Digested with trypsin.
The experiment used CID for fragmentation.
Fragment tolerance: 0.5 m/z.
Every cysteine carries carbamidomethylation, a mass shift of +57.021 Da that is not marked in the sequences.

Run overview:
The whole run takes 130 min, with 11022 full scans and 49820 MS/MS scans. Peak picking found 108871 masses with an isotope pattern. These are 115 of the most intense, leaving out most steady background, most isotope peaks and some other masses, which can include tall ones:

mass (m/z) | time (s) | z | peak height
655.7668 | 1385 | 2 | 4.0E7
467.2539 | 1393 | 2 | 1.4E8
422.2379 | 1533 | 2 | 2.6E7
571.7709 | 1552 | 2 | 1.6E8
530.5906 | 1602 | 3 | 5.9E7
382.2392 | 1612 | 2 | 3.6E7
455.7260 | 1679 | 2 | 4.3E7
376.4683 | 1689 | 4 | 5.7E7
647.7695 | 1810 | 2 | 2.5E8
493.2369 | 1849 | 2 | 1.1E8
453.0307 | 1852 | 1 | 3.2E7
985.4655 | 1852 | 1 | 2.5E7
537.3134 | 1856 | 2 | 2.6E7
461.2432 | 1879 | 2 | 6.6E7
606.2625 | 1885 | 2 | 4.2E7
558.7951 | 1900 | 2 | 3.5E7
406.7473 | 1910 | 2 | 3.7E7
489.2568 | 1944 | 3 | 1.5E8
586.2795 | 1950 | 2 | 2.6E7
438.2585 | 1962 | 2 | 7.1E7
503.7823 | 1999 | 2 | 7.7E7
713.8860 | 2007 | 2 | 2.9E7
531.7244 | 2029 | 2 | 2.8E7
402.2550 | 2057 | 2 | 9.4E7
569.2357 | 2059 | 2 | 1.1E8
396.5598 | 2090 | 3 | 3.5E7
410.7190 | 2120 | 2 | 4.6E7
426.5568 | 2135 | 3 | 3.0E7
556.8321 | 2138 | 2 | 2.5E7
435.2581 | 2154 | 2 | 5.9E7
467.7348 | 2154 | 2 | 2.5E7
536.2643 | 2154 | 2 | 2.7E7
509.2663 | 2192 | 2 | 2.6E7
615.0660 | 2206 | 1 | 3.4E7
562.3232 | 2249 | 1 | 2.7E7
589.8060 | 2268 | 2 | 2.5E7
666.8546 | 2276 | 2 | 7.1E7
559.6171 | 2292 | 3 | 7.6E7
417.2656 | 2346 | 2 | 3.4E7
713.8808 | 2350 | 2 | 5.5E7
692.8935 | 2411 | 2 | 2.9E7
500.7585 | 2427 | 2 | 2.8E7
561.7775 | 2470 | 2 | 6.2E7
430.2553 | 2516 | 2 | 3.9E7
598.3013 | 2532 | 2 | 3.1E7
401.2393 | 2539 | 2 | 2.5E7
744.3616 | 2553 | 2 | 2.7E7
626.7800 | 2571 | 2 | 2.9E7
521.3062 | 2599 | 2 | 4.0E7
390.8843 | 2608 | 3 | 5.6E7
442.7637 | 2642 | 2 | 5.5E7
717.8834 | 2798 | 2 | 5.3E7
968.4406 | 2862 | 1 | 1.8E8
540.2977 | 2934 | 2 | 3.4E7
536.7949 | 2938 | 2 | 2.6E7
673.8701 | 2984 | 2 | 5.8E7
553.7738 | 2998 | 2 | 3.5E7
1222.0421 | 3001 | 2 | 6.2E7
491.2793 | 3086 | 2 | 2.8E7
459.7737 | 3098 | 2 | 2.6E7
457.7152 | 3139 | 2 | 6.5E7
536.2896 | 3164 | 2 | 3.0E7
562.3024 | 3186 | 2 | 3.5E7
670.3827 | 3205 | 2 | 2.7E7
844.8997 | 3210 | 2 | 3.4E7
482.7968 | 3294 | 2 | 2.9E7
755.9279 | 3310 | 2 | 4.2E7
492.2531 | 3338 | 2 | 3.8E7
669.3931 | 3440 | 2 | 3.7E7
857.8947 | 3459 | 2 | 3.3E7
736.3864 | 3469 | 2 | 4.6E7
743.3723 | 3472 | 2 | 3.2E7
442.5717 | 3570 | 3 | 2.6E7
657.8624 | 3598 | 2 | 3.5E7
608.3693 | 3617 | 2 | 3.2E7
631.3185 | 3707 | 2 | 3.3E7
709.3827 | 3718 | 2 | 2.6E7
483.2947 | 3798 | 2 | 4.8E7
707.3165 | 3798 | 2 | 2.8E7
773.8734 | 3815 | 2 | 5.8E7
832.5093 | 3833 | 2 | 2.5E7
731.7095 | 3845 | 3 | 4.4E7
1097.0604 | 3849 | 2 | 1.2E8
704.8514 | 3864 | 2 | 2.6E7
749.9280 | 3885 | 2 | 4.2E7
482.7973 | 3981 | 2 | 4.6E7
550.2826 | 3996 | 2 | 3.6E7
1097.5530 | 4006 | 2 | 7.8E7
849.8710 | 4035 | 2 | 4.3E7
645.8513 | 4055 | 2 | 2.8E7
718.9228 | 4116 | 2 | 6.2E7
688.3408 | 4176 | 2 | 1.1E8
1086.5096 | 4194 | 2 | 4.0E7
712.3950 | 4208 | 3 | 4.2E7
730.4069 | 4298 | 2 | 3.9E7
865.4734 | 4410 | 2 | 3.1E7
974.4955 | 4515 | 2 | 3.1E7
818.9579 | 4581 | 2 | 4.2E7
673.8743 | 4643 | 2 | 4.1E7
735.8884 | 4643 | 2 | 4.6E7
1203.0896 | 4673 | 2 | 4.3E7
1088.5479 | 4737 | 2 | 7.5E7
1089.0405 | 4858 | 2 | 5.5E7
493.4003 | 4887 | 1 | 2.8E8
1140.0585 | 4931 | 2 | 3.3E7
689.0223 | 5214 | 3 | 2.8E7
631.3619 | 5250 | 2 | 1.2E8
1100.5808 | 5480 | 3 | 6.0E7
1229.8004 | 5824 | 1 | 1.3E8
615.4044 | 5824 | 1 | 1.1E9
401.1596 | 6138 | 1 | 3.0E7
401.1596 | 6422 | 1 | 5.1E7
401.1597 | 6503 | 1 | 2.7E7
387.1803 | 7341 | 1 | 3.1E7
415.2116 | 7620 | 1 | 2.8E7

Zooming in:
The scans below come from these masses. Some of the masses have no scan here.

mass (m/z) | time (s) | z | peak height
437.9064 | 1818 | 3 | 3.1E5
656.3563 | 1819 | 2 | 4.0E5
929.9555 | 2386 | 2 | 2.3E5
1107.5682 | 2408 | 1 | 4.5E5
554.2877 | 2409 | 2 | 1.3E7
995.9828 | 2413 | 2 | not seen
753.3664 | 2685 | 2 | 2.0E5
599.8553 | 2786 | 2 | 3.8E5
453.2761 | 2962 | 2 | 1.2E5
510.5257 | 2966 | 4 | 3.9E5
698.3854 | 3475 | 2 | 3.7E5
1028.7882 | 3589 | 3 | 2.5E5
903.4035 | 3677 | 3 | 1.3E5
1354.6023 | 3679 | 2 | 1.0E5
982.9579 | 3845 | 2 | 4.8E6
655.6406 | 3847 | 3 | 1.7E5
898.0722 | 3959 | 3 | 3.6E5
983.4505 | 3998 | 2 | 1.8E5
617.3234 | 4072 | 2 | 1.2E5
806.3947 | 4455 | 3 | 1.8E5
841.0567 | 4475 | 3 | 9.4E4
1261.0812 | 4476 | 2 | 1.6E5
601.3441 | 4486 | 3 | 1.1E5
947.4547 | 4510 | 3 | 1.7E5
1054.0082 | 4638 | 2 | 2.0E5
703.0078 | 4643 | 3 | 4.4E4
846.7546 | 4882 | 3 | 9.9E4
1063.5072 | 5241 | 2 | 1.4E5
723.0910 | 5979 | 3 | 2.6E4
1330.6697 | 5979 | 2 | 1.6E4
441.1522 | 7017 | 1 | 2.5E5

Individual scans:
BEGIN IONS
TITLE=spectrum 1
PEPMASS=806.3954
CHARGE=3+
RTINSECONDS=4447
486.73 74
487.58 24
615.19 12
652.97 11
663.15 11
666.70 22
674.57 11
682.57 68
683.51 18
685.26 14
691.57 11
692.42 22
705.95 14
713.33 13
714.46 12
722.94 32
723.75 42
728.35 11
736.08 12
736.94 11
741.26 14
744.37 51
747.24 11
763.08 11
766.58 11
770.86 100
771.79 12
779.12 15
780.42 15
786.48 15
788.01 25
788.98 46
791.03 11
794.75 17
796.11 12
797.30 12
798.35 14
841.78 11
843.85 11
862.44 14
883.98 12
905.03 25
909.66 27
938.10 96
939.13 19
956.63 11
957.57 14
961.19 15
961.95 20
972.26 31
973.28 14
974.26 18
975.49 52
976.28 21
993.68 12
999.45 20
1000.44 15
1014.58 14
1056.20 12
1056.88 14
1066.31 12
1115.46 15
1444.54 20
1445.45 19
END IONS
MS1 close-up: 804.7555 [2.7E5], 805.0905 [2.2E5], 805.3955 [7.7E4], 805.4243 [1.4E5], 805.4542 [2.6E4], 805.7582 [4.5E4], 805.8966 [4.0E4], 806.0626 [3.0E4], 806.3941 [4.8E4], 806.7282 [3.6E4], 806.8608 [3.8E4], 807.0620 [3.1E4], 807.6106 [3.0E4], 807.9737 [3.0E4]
Potential peptides:
1. FLQMSDDHPFIIPEMEPTLR isolated at M+1 - tentative, 45%
Annotation:
- y5, 615.19
- y8, 972.26
- y8(2+), 486.73
- b8, 974.26
- b12, 1444.54
- b12(2+), 722.94
- y6-H2O, 728.35
- y17(2+) or b17(2+), 1014.58
- y8 iso1, 973.28
- b12 iso1, 1445.45

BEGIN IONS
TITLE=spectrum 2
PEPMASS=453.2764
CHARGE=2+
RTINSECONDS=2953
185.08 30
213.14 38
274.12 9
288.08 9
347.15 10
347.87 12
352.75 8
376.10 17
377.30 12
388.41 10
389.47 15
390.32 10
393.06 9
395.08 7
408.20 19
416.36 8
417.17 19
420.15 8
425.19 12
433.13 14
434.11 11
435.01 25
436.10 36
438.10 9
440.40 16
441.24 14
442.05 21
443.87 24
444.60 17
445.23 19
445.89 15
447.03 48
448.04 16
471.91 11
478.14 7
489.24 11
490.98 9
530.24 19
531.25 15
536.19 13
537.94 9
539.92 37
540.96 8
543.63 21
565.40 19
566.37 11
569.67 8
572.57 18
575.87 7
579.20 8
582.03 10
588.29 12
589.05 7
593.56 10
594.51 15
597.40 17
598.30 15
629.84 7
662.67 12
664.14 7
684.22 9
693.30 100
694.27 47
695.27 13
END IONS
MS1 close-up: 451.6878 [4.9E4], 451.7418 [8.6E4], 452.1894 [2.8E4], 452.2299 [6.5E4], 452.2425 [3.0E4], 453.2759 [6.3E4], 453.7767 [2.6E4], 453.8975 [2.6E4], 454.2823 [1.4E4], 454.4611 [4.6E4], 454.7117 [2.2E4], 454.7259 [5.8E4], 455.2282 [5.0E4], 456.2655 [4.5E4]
Potential peptides:
1. VLYLEIR - tentative, 40%
2. VIYLELR - tentative, 40%
3. LVYLLER - doubtful, 10%
Annotation (best match):
- y2, 288.08
- y3, 417.17
- y4, 530.24
- y5, 693.30
- y5(2+), 347.15
- b2, 213.14
- b3, 376.10
- b4, 489.24
- a2, 185.08
- y5 iso1, 694.27

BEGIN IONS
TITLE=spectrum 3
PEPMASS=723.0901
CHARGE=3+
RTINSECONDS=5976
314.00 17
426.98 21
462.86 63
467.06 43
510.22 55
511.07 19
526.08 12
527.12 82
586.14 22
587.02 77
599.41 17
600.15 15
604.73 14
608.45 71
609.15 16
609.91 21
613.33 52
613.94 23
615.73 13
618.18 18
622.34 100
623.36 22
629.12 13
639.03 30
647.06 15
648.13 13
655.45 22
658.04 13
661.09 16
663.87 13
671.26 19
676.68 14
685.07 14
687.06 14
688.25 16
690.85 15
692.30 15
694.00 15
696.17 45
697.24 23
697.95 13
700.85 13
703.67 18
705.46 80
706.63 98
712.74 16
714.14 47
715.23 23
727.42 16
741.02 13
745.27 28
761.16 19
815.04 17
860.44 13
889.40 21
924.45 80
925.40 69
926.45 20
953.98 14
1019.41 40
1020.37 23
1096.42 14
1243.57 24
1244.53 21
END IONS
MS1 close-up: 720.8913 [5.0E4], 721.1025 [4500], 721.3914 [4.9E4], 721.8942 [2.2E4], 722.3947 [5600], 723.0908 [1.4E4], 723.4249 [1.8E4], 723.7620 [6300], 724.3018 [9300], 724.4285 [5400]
Potential peptides:
1. FLEELLLHTFPLPPFLIK - fairly confident, 90%
Annotation:
- y6, 714.14
- y8, 924.45
- y8(2+), 462.86
- y10(2+), 587.02
- y11(2+), 655.45
- y16(2+), 953.98
- b6, 745.27
- b9, 1096.42
- b10, 1243.57
- b10(2+), 622.34
- b11(2+), 671.26
- b10-H2O(2+), 613.33
- b12(2+) or b6-H2O, 727.42
- y6 iso1, 715.23
- b10 iso1, 1244.53

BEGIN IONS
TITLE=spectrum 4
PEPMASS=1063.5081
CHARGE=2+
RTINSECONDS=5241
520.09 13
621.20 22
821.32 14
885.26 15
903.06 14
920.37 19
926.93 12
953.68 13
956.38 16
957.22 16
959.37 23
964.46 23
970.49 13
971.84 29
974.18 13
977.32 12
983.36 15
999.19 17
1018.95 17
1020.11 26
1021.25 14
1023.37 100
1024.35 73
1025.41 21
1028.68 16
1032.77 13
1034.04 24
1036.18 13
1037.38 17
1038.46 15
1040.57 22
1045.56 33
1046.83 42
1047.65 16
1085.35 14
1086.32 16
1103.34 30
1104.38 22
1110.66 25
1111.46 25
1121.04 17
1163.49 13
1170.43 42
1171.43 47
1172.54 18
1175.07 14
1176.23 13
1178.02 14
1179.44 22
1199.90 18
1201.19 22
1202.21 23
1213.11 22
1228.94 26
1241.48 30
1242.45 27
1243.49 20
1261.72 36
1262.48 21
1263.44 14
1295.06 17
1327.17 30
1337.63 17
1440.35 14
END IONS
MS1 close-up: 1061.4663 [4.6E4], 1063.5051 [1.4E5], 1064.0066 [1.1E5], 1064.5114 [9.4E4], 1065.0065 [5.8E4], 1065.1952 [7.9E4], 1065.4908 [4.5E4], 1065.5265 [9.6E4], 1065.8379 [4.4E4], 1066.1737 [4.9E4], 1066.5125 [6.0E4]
Potential peptides:
1. VMFSTDGFAFPEAFYIGAR - tentative, 60%
Annotation:
- y9, 1023.37
- y10, 1170.43
- y11, 1241.48
- y11(2+), 621.20
- b8, 885.26
- b9, 956.38
- b10, 1103.34
- b10-H2O, 1085.35
- y9 iso1, 1024.35
- b10 iso1, 1104.38
- y11 iso1, 1242.45

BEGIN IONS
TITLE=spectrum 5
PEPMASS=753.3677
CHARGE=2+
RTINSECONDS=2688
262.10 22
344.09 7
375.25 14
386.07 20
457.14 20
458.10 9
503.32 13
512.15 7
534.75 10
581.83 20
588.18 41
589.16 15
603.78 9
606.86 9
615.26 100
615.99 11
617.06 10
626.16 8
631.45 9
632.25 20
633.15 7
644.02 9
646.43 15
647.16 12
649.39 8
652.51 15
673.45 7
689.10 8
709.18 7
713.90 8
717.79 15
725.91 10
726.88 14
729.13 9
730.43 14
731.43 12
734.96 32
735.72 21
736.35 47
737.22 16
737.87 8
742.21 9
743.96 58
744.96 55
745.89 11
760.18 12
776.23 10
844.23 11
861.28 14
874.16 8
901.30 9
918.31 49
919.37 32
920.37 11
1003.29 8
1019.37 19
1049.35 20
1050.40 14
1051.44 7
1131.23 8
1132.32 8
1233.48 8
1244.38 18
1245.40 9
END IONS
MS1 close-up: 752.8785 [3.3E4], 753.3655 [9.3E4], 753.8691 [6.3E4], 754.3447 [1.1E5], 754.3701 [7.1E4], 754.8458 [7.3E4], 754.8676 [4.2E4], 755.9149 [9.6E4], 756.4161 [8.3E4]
Potential peptides:
1. DVELMGTQEQISR - confident, 99%
Annotation:
- y2, 262.10
- y3, 375.25
- y4, 503.32
- y5, 632.25
- y6, 760.18
- y7, 861.28
- y8, 918.31
- y9, 1049.35
- y10(2+), 581.83
- y11(2+), 646.43
- b3, 344.09
- b4, 457.14
- b5, 588.18
- b8, 874.16
- b9, 1003.29
- b11, 1244.38
- y8-NH3, 901.30
- precursor-H2O(2+), 743.96
- b5 iso1, 589.16
- y5 iso1, 633.15
- y8 iso1, 919.37
- y9 iso1, 1050.40
- b11 iso1, 1245.40

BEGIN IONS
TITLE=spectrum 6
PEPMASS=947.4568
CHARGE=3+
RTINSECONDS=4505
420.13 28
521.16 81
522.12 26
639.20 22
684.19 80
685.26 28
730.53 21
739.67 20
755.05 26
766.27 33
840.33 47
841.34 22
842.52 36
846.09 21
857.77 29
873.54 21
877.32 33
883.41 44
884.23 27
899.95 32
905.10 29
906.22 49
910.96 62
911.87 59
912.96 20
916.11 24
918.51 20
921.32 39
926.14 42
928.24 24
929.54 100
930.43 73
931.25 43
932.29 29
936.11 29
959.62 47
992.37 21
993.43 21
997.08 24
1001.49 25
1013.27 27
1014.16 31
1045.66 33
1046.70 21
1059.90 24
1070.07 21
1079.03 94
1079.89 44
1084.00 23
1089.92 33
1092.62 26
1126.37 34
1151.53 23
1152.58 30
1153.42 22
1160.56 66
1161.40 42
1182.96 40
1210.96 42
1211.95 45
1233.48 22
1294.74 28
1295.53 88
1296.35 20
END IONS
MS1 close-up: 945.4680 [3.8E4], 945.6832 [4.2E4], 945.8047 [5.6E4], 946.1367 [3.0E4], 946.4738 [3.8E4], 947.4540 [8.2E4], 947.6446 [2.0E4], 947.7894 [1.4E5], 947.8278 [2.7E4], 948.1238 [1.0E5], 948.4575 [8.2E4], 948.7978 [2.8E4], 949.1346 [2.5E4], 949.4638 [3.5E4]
Potential peptides:
1. PLIMALSNPTLQSECTAEEAYTWSK - fairly confident, 90%
Annotation:
- y3, 420.13
- y4, 521.16
- y5, 684.19
- y6, 755.05
- y8, 1013.27
- b6, 639.20
- b8, 840.33
- b11, 1151.53
- b20(2+), 1079.03
- b21(2+), 1160.56
- b22(2+), 1210.96
- y19-H2O(2+), 1092.62
- b20-H2O(2+), 1070.07
- y4 iso1, 522.12
- y5 iso1, 685.26
- b8 iso1, 841.34

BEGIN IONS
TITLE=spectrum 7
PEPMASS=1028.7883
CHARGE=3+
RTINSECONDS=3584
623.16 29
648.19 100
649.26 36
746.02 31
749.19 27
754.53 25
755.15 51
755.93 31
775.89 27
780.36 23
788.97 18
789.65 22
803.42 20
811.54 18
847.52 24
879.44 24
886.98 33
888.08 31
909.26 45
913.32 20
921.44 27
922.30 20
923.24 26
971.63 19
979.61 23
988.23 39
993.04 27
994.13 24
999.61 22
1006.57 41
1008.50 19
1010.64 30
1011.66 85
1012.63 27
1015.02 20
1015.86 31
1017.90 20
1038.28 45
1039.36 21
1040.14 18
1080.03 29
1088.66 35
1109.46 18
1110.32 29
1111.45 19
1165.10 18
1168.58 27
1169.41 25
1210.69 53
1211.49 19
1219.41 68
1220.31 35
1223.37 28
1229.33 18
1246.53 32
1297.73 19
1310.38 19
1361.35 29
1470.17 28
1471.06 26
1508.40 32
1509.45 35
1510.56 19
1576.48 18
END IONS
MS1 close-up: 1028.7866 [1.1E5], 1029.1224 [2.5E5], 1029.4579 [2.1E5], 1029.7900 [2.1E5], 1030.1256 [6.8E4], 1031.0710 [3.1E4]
Potential peptides:
1. ESDCPRPAIFAMSNPTSNAECTPADAFK - fairly confident, 90%
Annotation:
- y6, 648.19
- y7, 749.19
- y8, 909.26
- y9, 1038.28
- y10, 1109.46
- y11, 1223.37
- y12, 1310.38
- y14, 1508.40
- y14(2+), 755.15
- b8, 913.32
- b14, 1576.48
- b14(2+), 788.97
- b18(2+), 988.23
- b20(2+), 1088.66
- b21(2+), 1168.58
- b22(2+), 1219.41
- b19-H2O(2+), 1015.02
- y6 iso1, 649.26
- y9 iso1, 1039.36
- y14 iso1, 1509.45

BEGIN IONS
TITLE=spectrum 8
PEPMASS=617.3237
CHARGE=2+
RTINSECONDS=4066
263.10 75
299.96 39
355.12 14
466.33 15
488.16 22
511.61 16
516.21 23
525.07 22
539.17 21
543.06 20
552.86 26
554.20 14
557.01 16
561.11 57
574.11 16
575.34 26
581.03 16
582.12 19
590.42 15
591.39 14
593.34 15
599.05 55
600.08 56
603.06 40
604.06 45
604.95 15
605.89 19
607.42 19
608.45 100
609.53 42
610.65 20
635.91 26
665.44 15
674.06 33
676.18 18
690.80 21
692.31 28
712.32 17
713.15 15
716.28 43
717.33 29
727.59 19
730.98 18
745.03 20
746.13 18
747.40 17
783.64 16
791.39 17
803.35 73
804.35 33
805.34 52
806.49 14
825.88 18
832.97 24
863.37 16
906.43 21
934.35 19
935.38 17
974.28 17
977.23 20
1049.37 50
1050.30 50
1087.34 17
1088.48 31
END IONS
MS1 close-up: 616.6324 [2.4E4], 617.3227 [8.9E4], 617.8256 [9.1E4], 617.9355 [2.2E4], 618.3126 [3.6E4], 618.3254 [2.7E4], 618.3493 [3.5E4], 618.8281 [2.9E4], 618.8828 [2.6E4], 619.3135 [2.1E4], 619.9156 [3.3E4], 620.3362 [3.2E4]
Potential peptides:
1. ALDMSLDDIIK - confident, 99%
Annotation:
- y4, 488.16
- y5, 603.06
- y6, 716.28
- y7, 803.35
- y8, 934.35
- y9, 1049.37
- b3, 299.96
- b9, 974.28
- b10, 1087.34
- y3-H2O, 355.12
- precursor-H2O(2+), 608.45
- y7 iso1, 804.35

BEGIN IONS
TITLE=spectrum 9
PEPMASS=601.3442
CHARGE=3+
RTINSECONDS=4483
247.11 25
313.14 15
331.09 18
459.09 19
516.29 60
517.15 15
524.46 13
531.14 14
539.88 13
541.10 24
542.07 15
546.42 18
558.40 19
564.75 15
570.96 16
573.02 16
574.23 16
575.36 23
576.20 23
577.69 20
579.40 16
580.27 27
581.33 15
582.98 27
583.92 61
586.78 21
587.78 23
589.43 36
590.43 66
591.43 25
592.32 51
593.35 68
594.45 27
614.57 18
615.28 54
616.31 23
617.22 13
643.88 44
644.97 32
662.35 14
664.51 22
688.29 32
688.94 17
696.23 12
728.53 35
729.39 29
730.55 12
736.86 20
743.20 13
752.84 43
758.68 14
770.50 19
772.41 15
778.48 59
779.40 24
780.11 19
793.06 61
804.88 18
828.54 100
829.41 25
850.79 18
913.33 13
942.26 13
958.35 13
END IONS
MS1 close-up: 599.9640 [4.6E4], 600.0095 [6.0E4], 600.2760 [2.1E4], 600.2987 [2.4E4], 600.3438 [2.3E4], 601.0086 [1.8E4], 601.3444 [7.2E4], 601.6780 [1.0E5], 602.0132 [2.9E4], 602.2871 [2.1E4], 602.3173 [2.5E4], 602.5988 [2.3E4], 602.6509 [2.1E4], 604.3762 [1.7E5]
Potential peptides:
1. VFVSAASGAVGQIVGQLAK - tentative, 50%
2. VFVSAASGAVGQLVGQLAK - tentative, 50%
I/L variants: identical fragment masses.
Annotation (best match):
- y3, 331.09
- y4, 459.09
- y5, 516.29
- y6, 615.28
- y7, 728.53
- y9, 913.33
- y12(2+), 570.96
- y13(2+), 614.57
- y17(2+), 778.48
- b2, 247.11
- b6, 575.36
- b7, 662.35
- b14(2+), 643.88
- b17(2+), 793.06
- b18(2+), 828.54
- y5 iso1, 517.15
- y6 iso1, 616.31

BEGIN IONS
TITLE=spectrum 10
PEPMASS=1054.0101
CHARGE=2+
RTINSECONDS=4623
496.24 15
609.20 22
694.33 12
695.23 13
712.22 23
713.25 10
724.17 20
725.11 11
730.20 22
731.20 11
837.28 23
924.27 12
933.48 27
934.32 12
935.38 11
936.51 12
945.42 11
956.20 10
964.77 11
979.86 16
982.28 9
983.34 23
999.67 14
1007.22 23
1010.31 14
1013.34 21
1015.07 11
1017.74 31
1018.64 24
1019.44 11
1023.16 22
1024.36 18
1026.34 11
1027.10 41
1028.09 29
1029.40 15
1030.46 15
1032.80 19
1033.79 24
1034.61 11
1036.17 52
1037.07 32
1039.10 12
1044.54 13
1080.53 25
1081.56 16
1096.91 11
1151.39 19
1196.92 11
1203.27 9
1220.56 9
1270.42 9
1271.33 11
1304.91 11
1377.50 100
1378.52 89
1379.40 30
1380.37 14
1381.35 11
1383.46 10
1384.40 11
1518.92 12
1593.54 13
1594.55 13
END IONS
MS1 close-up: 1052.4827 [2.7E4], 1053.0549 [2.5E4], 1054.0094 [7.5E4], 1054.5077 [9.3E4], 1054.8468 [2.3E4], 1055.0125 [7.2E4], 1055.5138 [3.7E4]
Potential peptides:
1. AAVQGSSEPEAGWLDLFSSR - confident, 99%
Annotation:
- y5, 609.20
- y6, 724.17
- y7, 837.28
- y9, 1080.53
- y10, 1151.39
- y12, 1377.50
- y14, 1593.54
- y17(2+), 933.48
- b8, 730.20
- b10, 956.20
- b13, 1270.42
- b14, 1383.46
- b8-H2O, 712.22
- b11-NH3, 1010.31
- y4 or b6-H2O, 496.24
- y6 iso1, 725.11
- b8 iso1, 731.20
- y9 iso1, 1081.56
- y12 iso1, 1378.52
- b14 iso1, 1384.40

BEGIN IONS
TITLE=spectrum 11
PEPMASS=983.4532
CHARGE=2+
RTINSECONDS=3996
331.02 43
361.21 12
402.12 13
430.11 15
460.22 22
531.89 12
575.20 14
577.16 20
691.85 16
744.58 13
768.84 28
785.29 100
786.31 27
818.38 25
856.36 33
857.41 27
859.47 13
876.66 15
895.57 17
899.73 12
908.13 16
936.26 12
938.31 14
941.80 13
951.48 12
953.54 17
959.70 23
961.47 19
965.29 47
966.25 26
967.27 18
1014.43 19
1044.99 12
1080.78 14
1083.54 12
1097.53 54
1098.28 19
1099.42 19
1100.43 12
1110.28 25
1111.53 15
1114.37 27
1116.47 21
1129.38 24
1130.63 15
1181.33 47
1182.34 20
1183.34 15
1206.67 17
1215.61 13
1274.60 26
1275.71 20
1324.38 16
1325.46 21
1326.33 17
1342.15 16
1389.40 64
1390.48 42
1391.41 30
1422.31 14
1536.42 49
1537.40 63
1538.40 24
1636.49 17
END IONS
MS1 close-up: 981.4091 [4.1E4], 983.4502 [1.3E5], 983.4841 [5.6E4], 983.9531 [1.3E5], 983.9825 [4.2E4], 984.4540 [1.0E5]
Potential peptides:
1. CGLVFN(deam)CEEAPLDVDVK - confident, 99%
Annotation:
- y3, 361.21
- y4, 460.22
- y5, 575.20
- y7, 785.29
- y8, 856.36
- y10, 1114.37
- y11, 1274.60
- y12, 1389.40
- y13, 1536.42
- y13(2+), 768.84
- y14(2+), 818.38
- b3, 331.02
- b4, 430.11
- b5, 577.16
- b9, 1110.28
- b10, 1181.33
- a4, 402.12
- y7 iso1, 786.31
- b10 iso1, 1182.34
- y11 iso1, 1275.71
- y12 iso1, 1390.48

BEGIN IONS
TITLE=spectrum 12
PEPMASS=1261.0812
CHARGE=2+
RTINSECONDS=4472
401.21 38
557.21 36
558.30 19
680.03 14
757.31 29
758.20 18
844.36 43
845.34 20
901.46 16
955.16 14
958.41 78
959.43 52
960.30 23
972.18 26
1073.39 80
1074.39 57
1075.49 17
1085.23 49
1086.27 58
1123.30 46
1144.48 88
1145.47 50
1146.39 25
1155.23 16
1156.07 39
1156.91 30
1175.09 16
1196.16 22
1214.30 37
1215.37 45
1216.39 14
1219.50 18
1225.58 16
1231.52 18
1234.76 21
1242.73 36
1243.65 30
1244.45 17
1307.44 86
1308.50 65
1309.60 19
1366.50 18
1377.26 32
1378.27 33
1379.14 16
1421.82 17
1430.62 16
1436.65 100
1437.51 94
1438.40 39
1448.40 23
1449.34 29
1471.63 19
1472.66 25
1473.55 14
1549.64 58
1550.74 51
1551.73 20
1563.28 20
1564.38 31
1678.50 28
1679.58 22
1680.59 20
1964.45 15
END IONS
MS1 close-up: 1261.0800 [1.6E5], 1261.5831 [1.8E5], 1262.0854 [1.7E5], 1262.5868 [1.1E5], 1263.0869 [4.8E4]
Potential peptides:
1. FEQCDYEIEYADGGSSLGVLLR - confident, 99%
Annotation:
- y3, 401.21
- y5, 557.21
- y7, 757.31
- y8, 844.36
- y9, 901.46
- y10, 958.41
- y11, 1073.39
- y12, 1144.48
- y13, 1307.44
- y14, 1436.65
- y15, 1549.64
- y20(2+), 1123.30
- b5, 680.03
- b7, 972.18
- b8, 1085.23
- b9, 1214.30
- b10, 1377.26
- b11, 1448.40
- b7-NH3, 955.16
- b9-H2O, 1196.16
- y7 iso1, 758.20
- y8 iso1, 845.34
- y10 iso1, 959.43
- y11 iso1, 1074.39
- y12 iso1, 1145.47
- y13 iso1, 1308.50
- b10 iso1, 1378.27
- y14 iso1, 1437.51
- y15 iso1, 1550.74

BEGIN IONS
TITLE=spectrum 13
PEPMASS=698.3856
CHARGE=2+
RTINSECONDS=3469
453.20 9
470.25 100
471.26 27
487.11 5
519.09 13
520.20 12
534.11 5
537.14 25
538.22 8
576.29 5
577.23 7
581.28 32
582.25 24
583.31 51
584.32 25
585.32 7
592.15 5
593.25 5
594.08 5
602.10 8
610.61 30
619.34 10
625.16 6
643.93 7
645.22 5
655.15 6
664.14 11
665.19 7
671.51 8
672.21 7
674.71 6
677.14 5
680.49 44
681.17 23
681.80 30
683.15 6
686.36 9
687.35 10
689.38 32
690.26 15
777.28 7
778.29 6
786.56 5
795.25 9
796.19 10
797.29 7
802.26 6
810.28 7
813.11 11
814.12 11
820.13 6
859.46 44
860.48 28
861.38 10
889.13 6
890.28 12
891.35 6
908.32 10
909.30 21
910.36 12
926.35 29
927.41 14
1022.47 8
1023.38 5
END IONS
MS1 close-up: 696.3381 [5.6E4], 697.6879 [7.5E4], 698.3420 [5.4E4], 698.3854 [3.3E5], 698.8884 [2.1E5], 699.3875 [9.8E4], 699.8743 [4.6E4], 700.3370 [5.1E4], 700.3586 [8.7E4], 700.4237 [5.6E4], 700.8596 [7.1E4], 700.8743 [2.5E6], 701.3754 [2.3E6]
Potential peptides:
1. ASTNYYILPVVR - fairly confident, 95%
Annotation:
- y4, 470.25
- y5, 583.31
- y7, 859.46
- y8, 1022.47
- y10(2+), 619.34
- b5, 537.14
- b8, 926.35
- y4-NH3, 453.20
- b5-H2O, 519.09
- b6-NH3, 683.15
- b7-H2O, 795.25
- b7-NH3, 796.19
- b8-H2O, 908.32
- b8-NH3, 909.30
- a6, 672.21
- precursor-H2O(2+), 689.38
- y4 iso1, 471.26
- b5 iso1, 538.22
- y5 iso1, 584.32
- b7-NH3 iso1, 797.29
- y7 iso1, 860.48
- b8-NH3 iso1, 910.36
- b8 iso1, 927.41

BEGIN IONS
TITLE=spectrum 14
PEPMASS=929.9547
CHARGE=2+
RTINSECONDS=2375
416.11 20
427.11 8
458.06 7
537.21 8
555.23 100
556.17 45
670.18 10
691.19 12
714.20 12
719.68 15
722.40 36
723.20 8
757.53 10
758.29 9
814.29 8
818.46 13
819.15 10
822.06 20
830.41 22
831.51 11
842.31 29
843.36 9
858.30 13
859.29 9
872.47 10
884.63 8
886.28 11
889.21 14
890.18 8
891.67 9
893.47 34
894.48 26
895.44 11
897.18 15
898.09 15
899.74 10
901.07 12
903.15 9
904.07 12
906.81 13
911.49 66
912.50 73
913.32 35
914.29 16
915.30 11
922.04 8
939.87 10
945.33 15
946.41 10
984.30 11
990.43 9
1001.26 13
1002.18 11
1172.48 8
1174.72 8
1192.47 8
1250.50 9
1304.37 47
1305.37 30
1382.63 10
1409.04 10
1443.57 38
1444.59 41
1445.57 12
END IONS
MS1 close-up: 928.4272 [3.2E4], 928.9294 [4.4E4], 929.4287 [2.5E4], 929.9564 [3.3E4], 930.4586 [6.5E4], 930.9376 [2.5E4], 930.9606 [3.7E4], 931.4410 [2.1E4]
Potential peptides:
1. DTQAPSNSLSSTDPPTLK - confident, 99%
Annotation:
- y4, 458.06
- y5, 555.23
- y6, 670.18
- y8, 858.30
- y9, 945.33
- y14, 1443.57
- y14(2+), 722.40
- y16(2+), 822.06
- y17(2+), 872.47
- b4, 416.11
- b7, 714.20
- b10, 1001.26
- b13, 1304.37
- y5-H2O, 537.21
- b9-NH3, 897.18
- b10-NH3, 984.30
- b12-NH3, 1172.48
- a9, 886.28
- y5 iso1, 556.17
- y8 iso1, 859.29
- y9 iso1, 946.41
- b10 iso1, 1002.18
- b13 iso1, 1305.37
- y14 iso1, 1444.59

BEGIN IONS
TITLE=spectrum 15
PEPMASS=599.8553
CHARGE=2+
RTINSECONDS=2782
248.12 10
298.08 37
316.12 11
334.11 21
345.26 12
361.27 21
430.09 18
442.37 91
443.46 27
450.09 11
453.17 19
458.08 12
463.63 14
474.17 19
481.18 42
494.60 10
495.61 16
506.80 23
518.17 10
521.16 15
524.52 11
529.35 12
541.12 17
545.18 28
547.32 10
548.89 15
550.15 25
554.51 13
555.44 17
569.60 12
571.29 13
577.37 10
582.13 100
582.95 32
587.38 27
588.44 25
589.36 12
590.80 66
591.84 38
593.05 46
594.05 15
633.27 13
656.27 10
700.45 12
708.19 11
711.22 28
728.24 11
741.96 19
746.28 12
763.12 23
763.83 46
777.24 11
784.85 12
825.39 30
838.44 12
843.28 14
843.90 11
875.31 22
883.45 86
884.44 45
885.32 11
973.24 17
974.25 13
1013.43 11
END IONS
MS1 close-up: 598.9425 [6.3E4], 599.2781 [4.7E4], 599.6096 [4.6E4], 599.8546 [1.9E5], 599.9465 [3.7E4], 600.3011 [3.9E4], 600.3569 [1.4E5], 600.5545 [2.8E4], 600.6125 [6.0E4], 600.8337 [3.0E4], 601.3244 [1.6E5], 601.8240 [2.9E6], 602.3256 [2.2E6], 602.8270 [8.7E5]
Potential peptides:
1. VSEPQLAIITK - confident, 99%
Annotation:
- y2, 248.12
- y3, 361.27
- y4, 474.17
- y5, 545.18
- y8, 883.45
- y8(2+), 442.37
- y9(2+), 506.80
- b3, 316.12
- b5, 541.12
- b8, 838.44
- b3-H2O, 298.08
- b7-NH3, 708.19
- precursor-H2O(2+), 590.80
- y8 iso1, 884.44

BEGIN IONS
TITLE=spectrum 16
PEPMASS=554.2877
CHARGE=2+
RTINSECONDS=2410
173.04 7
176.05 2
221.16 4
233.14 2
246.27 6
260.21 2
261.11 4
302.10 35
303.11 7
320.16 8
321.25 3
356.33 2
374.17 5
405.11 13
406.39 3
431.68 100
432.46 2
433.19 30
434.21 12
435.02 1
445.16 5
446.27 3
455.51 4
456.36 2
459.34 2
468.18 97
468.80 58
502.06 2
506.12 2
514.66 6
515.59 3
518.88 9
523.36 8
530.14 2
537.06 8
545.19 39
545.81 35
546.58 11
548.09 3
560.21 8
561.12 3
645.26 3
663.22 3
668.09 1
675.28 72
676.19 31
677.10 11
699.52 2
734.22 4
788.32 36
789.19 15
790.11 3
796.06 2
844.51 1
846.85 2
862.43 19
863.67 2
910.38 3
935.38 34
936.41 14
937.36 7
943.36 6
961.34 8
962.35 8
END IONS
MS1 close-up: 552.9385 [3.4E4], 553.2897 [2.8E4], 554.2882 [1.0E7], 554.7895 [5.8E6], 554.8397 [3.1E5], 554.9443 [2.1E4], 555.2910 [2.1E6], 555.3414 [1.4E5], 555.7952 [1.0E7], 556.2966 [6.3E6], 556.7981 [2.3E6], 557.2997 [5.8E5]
Potential peptides:
1. ATFLDDAQVK - confident, 99%
Annotation:
- y3, 374.17
- y4, 445.16
- y5, 560.21
- y6, 675.28
- y7, 788.32
- y8, 935.38
- y8(2+), 468.18
- y9(2+), 518.88
- b2, 173.04
- b3, 320.16
- b4, 433.19
- b5, 548.09
- b6, 663.22
- b7, 734.22
- b8, 862.43
- b9, 961.34
- b3-H2O, 302.10
- b5-H2O, 530.14
- b6-H2O, 645.26
- b9-H2O, 943.36
- a4, 405.11
- precursor-H2O(2+), 545.19
- y5 iso1, 561.12
- y6 iso1, 676.19
- y7 iso1, 789.19
- y8 iso1, 936.41

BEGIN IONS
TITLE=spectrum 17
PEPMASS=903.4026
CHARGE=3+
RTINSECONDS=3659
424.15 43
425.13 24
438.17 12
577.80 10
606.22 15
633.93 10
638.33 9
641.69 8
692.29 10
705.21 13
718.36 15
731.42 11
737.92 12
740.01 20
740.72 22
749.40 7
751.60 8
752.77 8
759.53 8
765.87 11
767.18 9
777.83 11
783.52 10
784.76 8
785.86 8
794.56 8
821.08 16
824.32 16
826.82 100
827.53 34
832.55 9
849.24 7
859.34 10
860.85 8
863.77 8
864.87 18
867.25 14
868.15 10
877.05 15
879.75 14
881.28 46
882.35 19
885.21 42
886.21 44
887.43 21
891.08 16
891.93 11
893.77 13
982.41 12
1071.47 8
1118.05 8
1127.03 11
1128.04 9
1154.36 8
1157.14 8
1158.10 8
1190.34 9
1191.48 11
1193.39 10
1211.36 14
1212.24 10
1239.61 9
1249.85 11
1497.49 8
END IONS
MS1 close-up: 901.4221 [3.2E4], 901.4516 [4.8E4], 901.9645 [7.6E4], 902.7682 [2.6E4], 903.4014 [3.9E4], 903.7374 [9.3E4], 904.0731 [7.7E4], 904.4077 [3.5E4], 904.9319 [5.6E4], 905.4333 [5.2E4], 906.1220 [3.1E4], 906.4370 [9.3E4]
Potential peptides:
1. VIPGFM(ox)CQGGDFTAGN(deam)GTGGESIYGAK - fairly confident, 85%
Annotation:
- y4, 438.17
- y6, 638.33
- y7, 767.18
- y8, 824.32
- y9, 881.28
- y10, 982.41
- y12, 1154.36
- y12(2+), 577.80
- y13, 1211.36
- y13(2+), 606.22
- y14(2+), 641.69
- y15(2+), 692.29
- y16(2+), 765.87
- b7, 821.08
- b14, 1497.49
- b15(2+), 777.83
- b17(2+), 863.77
- b23-H2O(2+), 1127.03
- b16-H2O(2+) or b16-NH3(2+), 826.82
- y9 iso1, 882.35
- y13 iso1, 1212.24

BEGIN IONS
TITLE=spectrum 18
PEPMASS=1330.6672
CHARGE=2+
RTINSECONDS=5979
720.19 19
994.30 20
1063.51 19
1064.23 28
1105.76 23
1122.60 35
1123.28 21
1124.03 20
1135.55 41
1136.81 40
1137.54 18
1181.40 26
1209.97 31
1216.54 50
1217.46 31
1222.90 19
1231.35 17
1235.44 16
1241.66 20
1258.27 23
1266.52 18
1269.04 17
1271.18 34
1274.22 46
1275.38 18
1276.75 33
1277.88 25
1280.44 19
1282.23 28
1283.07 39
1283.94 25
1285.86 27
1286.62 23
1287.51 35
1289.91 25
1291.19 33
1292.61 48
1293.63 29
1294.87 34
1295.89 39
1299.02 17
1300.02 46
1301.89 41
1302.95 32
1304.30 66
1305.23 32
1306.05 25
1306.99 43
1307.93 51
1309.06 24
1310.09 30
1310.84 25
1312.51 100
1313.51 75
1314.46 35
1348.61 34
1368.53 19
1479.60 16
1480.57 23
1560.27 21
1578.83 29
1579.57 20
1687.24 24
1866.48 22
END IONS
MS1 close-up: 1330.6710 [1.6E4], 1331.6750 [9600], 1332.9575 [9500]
Potential peptides:
1. DLPWGALDDVVMGGVSQSTFIIDPK - tentative, 60%
Annotation:
- y10, 1135.55
- y13, 1348.61
- y14, 1479.60
- y15, 1578.83
- b11, 1181.40
- b12, 1312.51
- b10-H2O, 1064.23
- b12 iso1, 1313.51

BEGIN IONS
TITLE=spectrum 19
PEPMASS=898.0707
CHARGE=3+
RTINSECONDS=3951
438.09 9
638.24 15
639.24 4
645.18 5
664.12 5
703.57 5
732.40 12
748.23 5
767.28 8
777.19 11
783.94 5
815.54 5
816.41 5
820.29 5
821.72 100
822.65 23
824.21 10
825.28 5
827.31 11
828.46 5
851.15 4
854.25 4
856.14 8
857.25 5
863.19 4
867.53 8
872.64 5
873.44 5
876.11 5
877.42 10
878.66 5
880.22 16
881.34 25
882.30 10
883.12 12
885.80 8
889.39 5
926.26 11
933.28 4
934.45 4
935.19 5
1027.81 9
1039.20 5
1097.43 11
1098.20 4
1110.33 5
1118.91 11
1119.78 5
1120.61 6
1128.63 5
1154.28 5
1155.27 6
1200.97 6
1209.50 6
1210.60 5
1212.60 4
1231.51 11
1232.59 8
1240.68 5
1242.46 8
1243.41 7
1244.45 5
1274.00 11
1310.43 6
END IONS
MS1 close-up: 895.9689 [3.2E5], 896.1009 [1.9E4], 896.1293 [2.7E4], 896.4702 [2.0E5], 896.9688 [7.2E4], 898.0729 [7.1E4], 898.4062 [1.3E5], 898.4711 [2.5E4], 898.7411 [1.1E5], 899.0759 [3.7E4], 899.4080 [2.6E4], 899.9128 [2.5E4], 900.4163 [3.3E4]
Relative to scan 17, the neutral mass is about 16.00 Da lighter. Shared peaks include that scan's y4, y6, y7, y8 and y9.
Potential peptides:
1. VIPGFMCQ(deam)GGDFTAGNGTGGESIYGAK - tentative, 60%
2. VIPGFMCQGGDFTAGN(deam)GTGGESIYGAK - doubtful, 35%
The peaks do not settle the modification site.
Annotation (best match):
- y4, 438.09
- y6, 638.24
- y7, 767.28
- y8, 824.21
- y9, 881.34
- y19(2+), 880.22
- y25(2+), 1240.68
- b6, 645.18
- b12, 1310.43
- b16(2+), 827.31
- b21(2+), 1027.81
- b24(2+), 1209.50
- b26(2+), 1274.00
- y25-H2O(2+), 1231.51
- b23-H2O(2+), 1118.91
- a7, 777.19
- b19-H2O(2+) or b19-NH3(2+), 926.26
- y6 iso1, 639.24
- y8 iso1, 825.28
- y9 iso1, 882.30

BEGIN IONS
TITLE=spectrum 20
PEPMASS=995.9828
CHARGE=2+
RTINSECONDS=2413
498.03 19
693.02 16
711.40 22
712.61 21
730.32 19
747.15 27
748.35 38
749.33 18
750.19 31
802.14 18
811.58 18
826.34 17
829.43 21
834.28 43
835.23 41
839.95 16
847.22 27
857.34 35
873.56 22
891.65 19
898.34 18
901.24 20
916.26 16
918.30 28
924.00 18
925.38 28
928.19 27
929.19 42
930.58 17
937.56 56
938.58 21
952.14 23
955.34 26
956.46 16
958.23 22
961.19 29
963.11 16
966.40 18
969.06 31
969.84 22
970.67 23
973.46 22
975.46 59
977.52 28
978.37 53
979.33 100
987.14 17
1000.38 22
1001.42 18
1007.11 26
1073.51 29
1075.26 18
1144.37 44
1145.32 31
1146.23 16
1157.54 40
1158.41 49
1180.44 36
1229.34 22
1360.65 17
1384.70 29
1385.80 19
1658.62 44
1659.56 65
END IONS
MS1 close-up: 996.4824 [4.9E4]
Potential peptides:
1. KLESSSDSPAAASQEAVSQV - fairly confident, 90%
Annotation:
- y8, 847.22
- y9, 918.30
- y12, 1157.54
- b7, 747.15
- b8, 834.28
- b11, 1073.51
- b12, 1144.37
- b17, 1658.62
- b19(2+), 937.56
- y9-NH3, 901.24
- b7-NH3, 730.32
- b12 iso1, 1145.32

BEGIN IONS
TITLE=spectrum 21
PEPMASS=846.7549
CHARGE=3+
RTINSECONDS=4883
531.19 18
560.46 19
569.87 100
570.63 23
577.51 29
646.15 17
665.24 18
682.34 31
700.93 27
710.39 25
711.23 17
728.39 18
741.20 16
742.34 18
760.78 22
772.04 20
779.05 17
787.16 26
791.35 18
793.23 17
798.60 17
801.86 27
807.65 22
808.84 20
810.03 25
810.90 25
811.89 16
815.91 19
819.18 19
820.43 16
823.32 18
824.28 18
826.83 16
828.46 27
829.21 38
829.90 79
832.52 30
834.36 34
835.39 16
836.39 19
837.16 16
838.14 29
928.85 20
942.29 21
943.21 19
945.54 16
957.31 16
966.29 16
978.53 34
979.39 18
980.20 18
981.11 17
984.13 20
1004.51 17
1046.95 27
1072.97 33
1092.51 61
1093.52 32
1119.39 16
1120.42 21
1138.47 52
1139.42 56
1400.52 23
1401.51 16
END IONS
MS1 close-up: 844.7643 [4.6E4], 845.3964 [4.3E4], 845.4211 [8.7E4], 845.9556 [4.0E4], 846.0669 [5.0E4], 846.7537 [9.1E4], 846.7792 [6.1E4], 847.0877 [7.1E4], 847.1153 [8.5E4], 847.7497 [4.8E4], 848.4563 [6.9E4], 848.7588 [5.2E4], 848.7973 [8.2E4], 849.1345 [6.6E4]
Potential peptides:
1. NLNAAVVDCCIGIPVYFTDLQR - fairly confident, 90%
Annotation:
- y4, 531.19
- y7, 942.29
- y9, 1138.47
- y9(2+), 569.87
- y13(2+), 791.35
- y15(2+), 928.85
- y16(2+), 978.53
- b7, 682.34
- b9, 957.31
- b13, 1400.52
- b13(2+), 700.93
- b18(2+), 1004.51
- b7-NH3, 665.24
- b13 iso1, 1401.51

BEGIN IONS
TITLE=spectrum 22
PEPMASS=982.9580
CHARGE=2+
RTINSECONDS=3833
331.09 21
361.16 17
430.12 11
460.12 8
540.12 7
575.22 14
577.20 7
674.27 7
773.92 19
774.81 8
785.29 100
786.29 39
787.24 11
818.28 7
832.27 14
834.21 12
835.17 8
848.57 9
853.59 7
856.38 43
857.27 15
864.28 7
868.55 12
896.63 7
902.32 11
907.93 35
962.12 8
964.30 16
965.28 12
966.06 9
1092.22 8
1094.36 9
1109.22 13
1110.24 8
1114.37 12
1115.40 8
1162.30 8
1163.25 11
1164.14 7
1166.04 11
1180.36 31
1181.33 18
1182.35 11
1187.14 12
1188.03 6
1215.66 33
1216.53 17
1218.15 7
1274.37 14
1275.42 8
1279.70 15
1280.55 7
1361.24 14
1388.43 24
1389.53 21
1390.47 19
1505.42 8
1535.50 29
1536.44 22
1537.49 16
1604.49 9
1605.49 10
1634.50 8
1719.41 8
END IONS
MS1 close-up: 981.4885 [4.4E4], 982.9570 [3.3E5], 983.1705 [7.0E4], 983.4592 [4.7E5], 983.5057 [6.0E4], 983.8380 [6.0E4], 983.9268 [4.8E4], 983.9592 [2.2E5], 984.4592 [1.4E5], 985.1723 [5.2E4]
Relative to scan 11, this peptide measures about 0.99 Da lighter. Shared peaks include that scan's b5, y3, y4, y5, y7, y8, y10 and y11.
Potential peptides:
1. CGLVFNCEEAPLDVDVK - confident, 99%
Annotation:
- y3, 361.16
- y4, 460.12
- y5, 575.22
- y7, 785.29
- y8, 856.38
- y10, 1114.37
- y11, 1274.37
- y12, 1388.43
- y13, 1535.50
- y14, 1634.50
- b3, 331.09
- b4, 430.12
- b5, 577.20
- b9, 1109.22
- b10, 1180.36
- b13, 1505.42
- b14, 1604.49
- b15, 1719.41
- b6-NH3, 674.27
- b7-NH3, 834.21
- b8-H2O, 962.12
- b9-NH3, 1092.22
- b10-H2O, 1162.30
- b10-NH3, 1163.25
- y7 iso1, 786.29
- b7-NH3 iso1, 835.17
- y8 iso1, 857.27
- b9 iso1, 1110.24
- y10 iso1, 1115.40
- b10-NH3 iso1, 1164.14
- b10 iso1, 1181.33
- y11 iso1, 1275.42
- y12 iso1, 1389.53
- y13 iso1, 1536.44
- b14 iso1, 1605.49

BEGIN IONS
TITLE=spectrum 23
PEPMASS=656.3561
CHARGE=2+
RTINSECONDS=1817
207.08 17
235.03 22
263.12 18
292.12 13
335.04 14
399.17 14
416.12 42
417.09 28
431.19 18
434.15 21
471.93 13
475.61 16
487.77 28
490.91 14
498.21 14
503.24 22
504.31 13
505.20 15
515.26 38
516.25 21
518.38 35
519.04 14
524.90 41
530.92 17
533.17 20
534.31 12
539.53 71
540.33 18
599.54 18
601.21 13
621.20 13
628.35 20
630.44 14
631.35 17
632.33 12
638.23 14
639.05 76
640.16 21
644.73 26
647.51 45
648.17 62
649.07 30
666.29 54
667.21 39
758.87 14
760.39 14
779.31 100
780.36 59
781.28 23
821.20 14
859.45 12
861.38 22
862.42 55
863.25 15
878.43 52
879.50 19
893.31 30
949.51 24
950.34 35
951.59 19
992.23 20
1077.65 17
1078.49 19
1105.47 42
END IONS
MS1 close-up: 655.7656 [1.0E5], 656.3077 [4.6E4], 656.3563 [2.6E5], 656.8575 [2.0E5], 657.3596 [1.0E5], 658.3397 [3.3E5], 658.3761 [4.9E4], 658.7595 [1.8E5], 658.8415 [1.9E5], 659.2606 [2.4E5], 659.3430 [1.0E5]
Potential peptides:
1. SFGAAVIYNNKK - confident, 99%
Annotation:
- y4, 503.24
- y5, 666.29
- y6, 779.31
- y7, 878.43
- y8, 949.51
- y10, 1077.65
- y10(2+), 539.53
- b2, 235.03
- b3, 292.12
- b5, 434.15
- b6, 533.17
- y7-NH3, 861.38
- b5-H2O, 416.12
- b7-H2O, 628.35
- a2, 207.08
- a4, 335.04
- a6, 505.20
- precursor-H2O(2+), 647.51
- y6 iso1, 780.36
- y7 iso1, 879.50

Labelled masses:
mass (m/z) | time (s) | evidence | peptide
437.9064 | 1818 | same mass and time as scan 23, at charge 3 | SFGAAVIYNNKK
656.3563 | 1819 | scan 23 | SFGAAVIYNNKK
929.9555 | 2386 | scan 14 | DTQAPSNSLSSTDPPTLK
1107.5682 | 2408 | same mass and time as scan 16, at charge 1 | ATFLDDAQVK
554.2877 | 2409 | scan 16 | ATFLDDAQVK
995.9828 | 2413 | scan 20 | KLESSSDSPAAASQEAVSQV
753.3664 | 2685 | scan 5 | DVELMGTQEQISR
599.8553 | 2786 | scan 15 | VSEPQLAIITK
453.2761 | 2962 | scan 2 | VLYLEIR (only a guess)
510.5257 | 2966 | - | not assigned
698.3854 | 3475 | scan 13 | ASTNYYILPVVR
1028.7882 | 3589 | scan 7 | ESDCPRPAIFAMSNPTSNAECTPADAFK
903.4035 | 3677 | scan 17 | VIPGFM(ox)CQGGDFTAGN(deam)GTGGESIYGAK
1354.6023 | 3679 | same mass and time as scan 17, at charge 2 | VIPGFM(ox)CQGGDFTAGN(deam)GTGGESIYGAK
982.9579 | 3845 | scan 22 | CGLVFNCEEAPLDVDVK
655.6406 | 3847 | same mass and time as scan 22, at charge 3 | CGLVFNCEEAPLDVDVK
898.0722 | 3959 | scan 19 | VIPGFMCQ(deam)GGDFTAGNGTGGESIYGAK (site uncertain)
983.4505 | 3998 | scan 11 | CGLVFN(deam)CEEAPLDVDVK
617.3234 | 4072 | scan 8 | ALDMSLDDIIK
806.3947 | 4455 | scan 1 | FLQMSDDHPFIIPEMEPTLR isolated at M+1 (only a guess)
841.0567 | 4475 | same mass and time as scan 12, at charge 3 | FEQCDYEIEYADGGSSLGVLLR
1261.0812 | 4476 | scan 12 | FEQCDYEIEYADGGSSLGVLLR
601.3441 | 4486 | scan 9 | VFVSAASGAVGQIVGQLAK (I or L uncertain)
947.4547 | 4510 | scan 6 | PLIMALSNPTLQSECTAEEAYTWSK
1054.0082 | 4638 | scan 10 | AAVQGSSEPEAGWLDLFSSR
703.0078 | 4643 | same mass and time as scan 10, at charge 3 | AAVQGSSEPEAGWLDLFSSR
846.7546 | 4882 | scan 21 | NLNAAVVDCCIGIPVYFTDLQR
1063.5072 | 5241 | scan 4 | VMFSTDGFAFPEAFYIGAR (uncertain)
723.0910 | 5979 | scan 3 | FLEELLLHTFPLPPFLIK
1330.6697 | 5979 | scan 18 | DLPWGALDDVVMGGVSQSTFIIDPK (uncertain)
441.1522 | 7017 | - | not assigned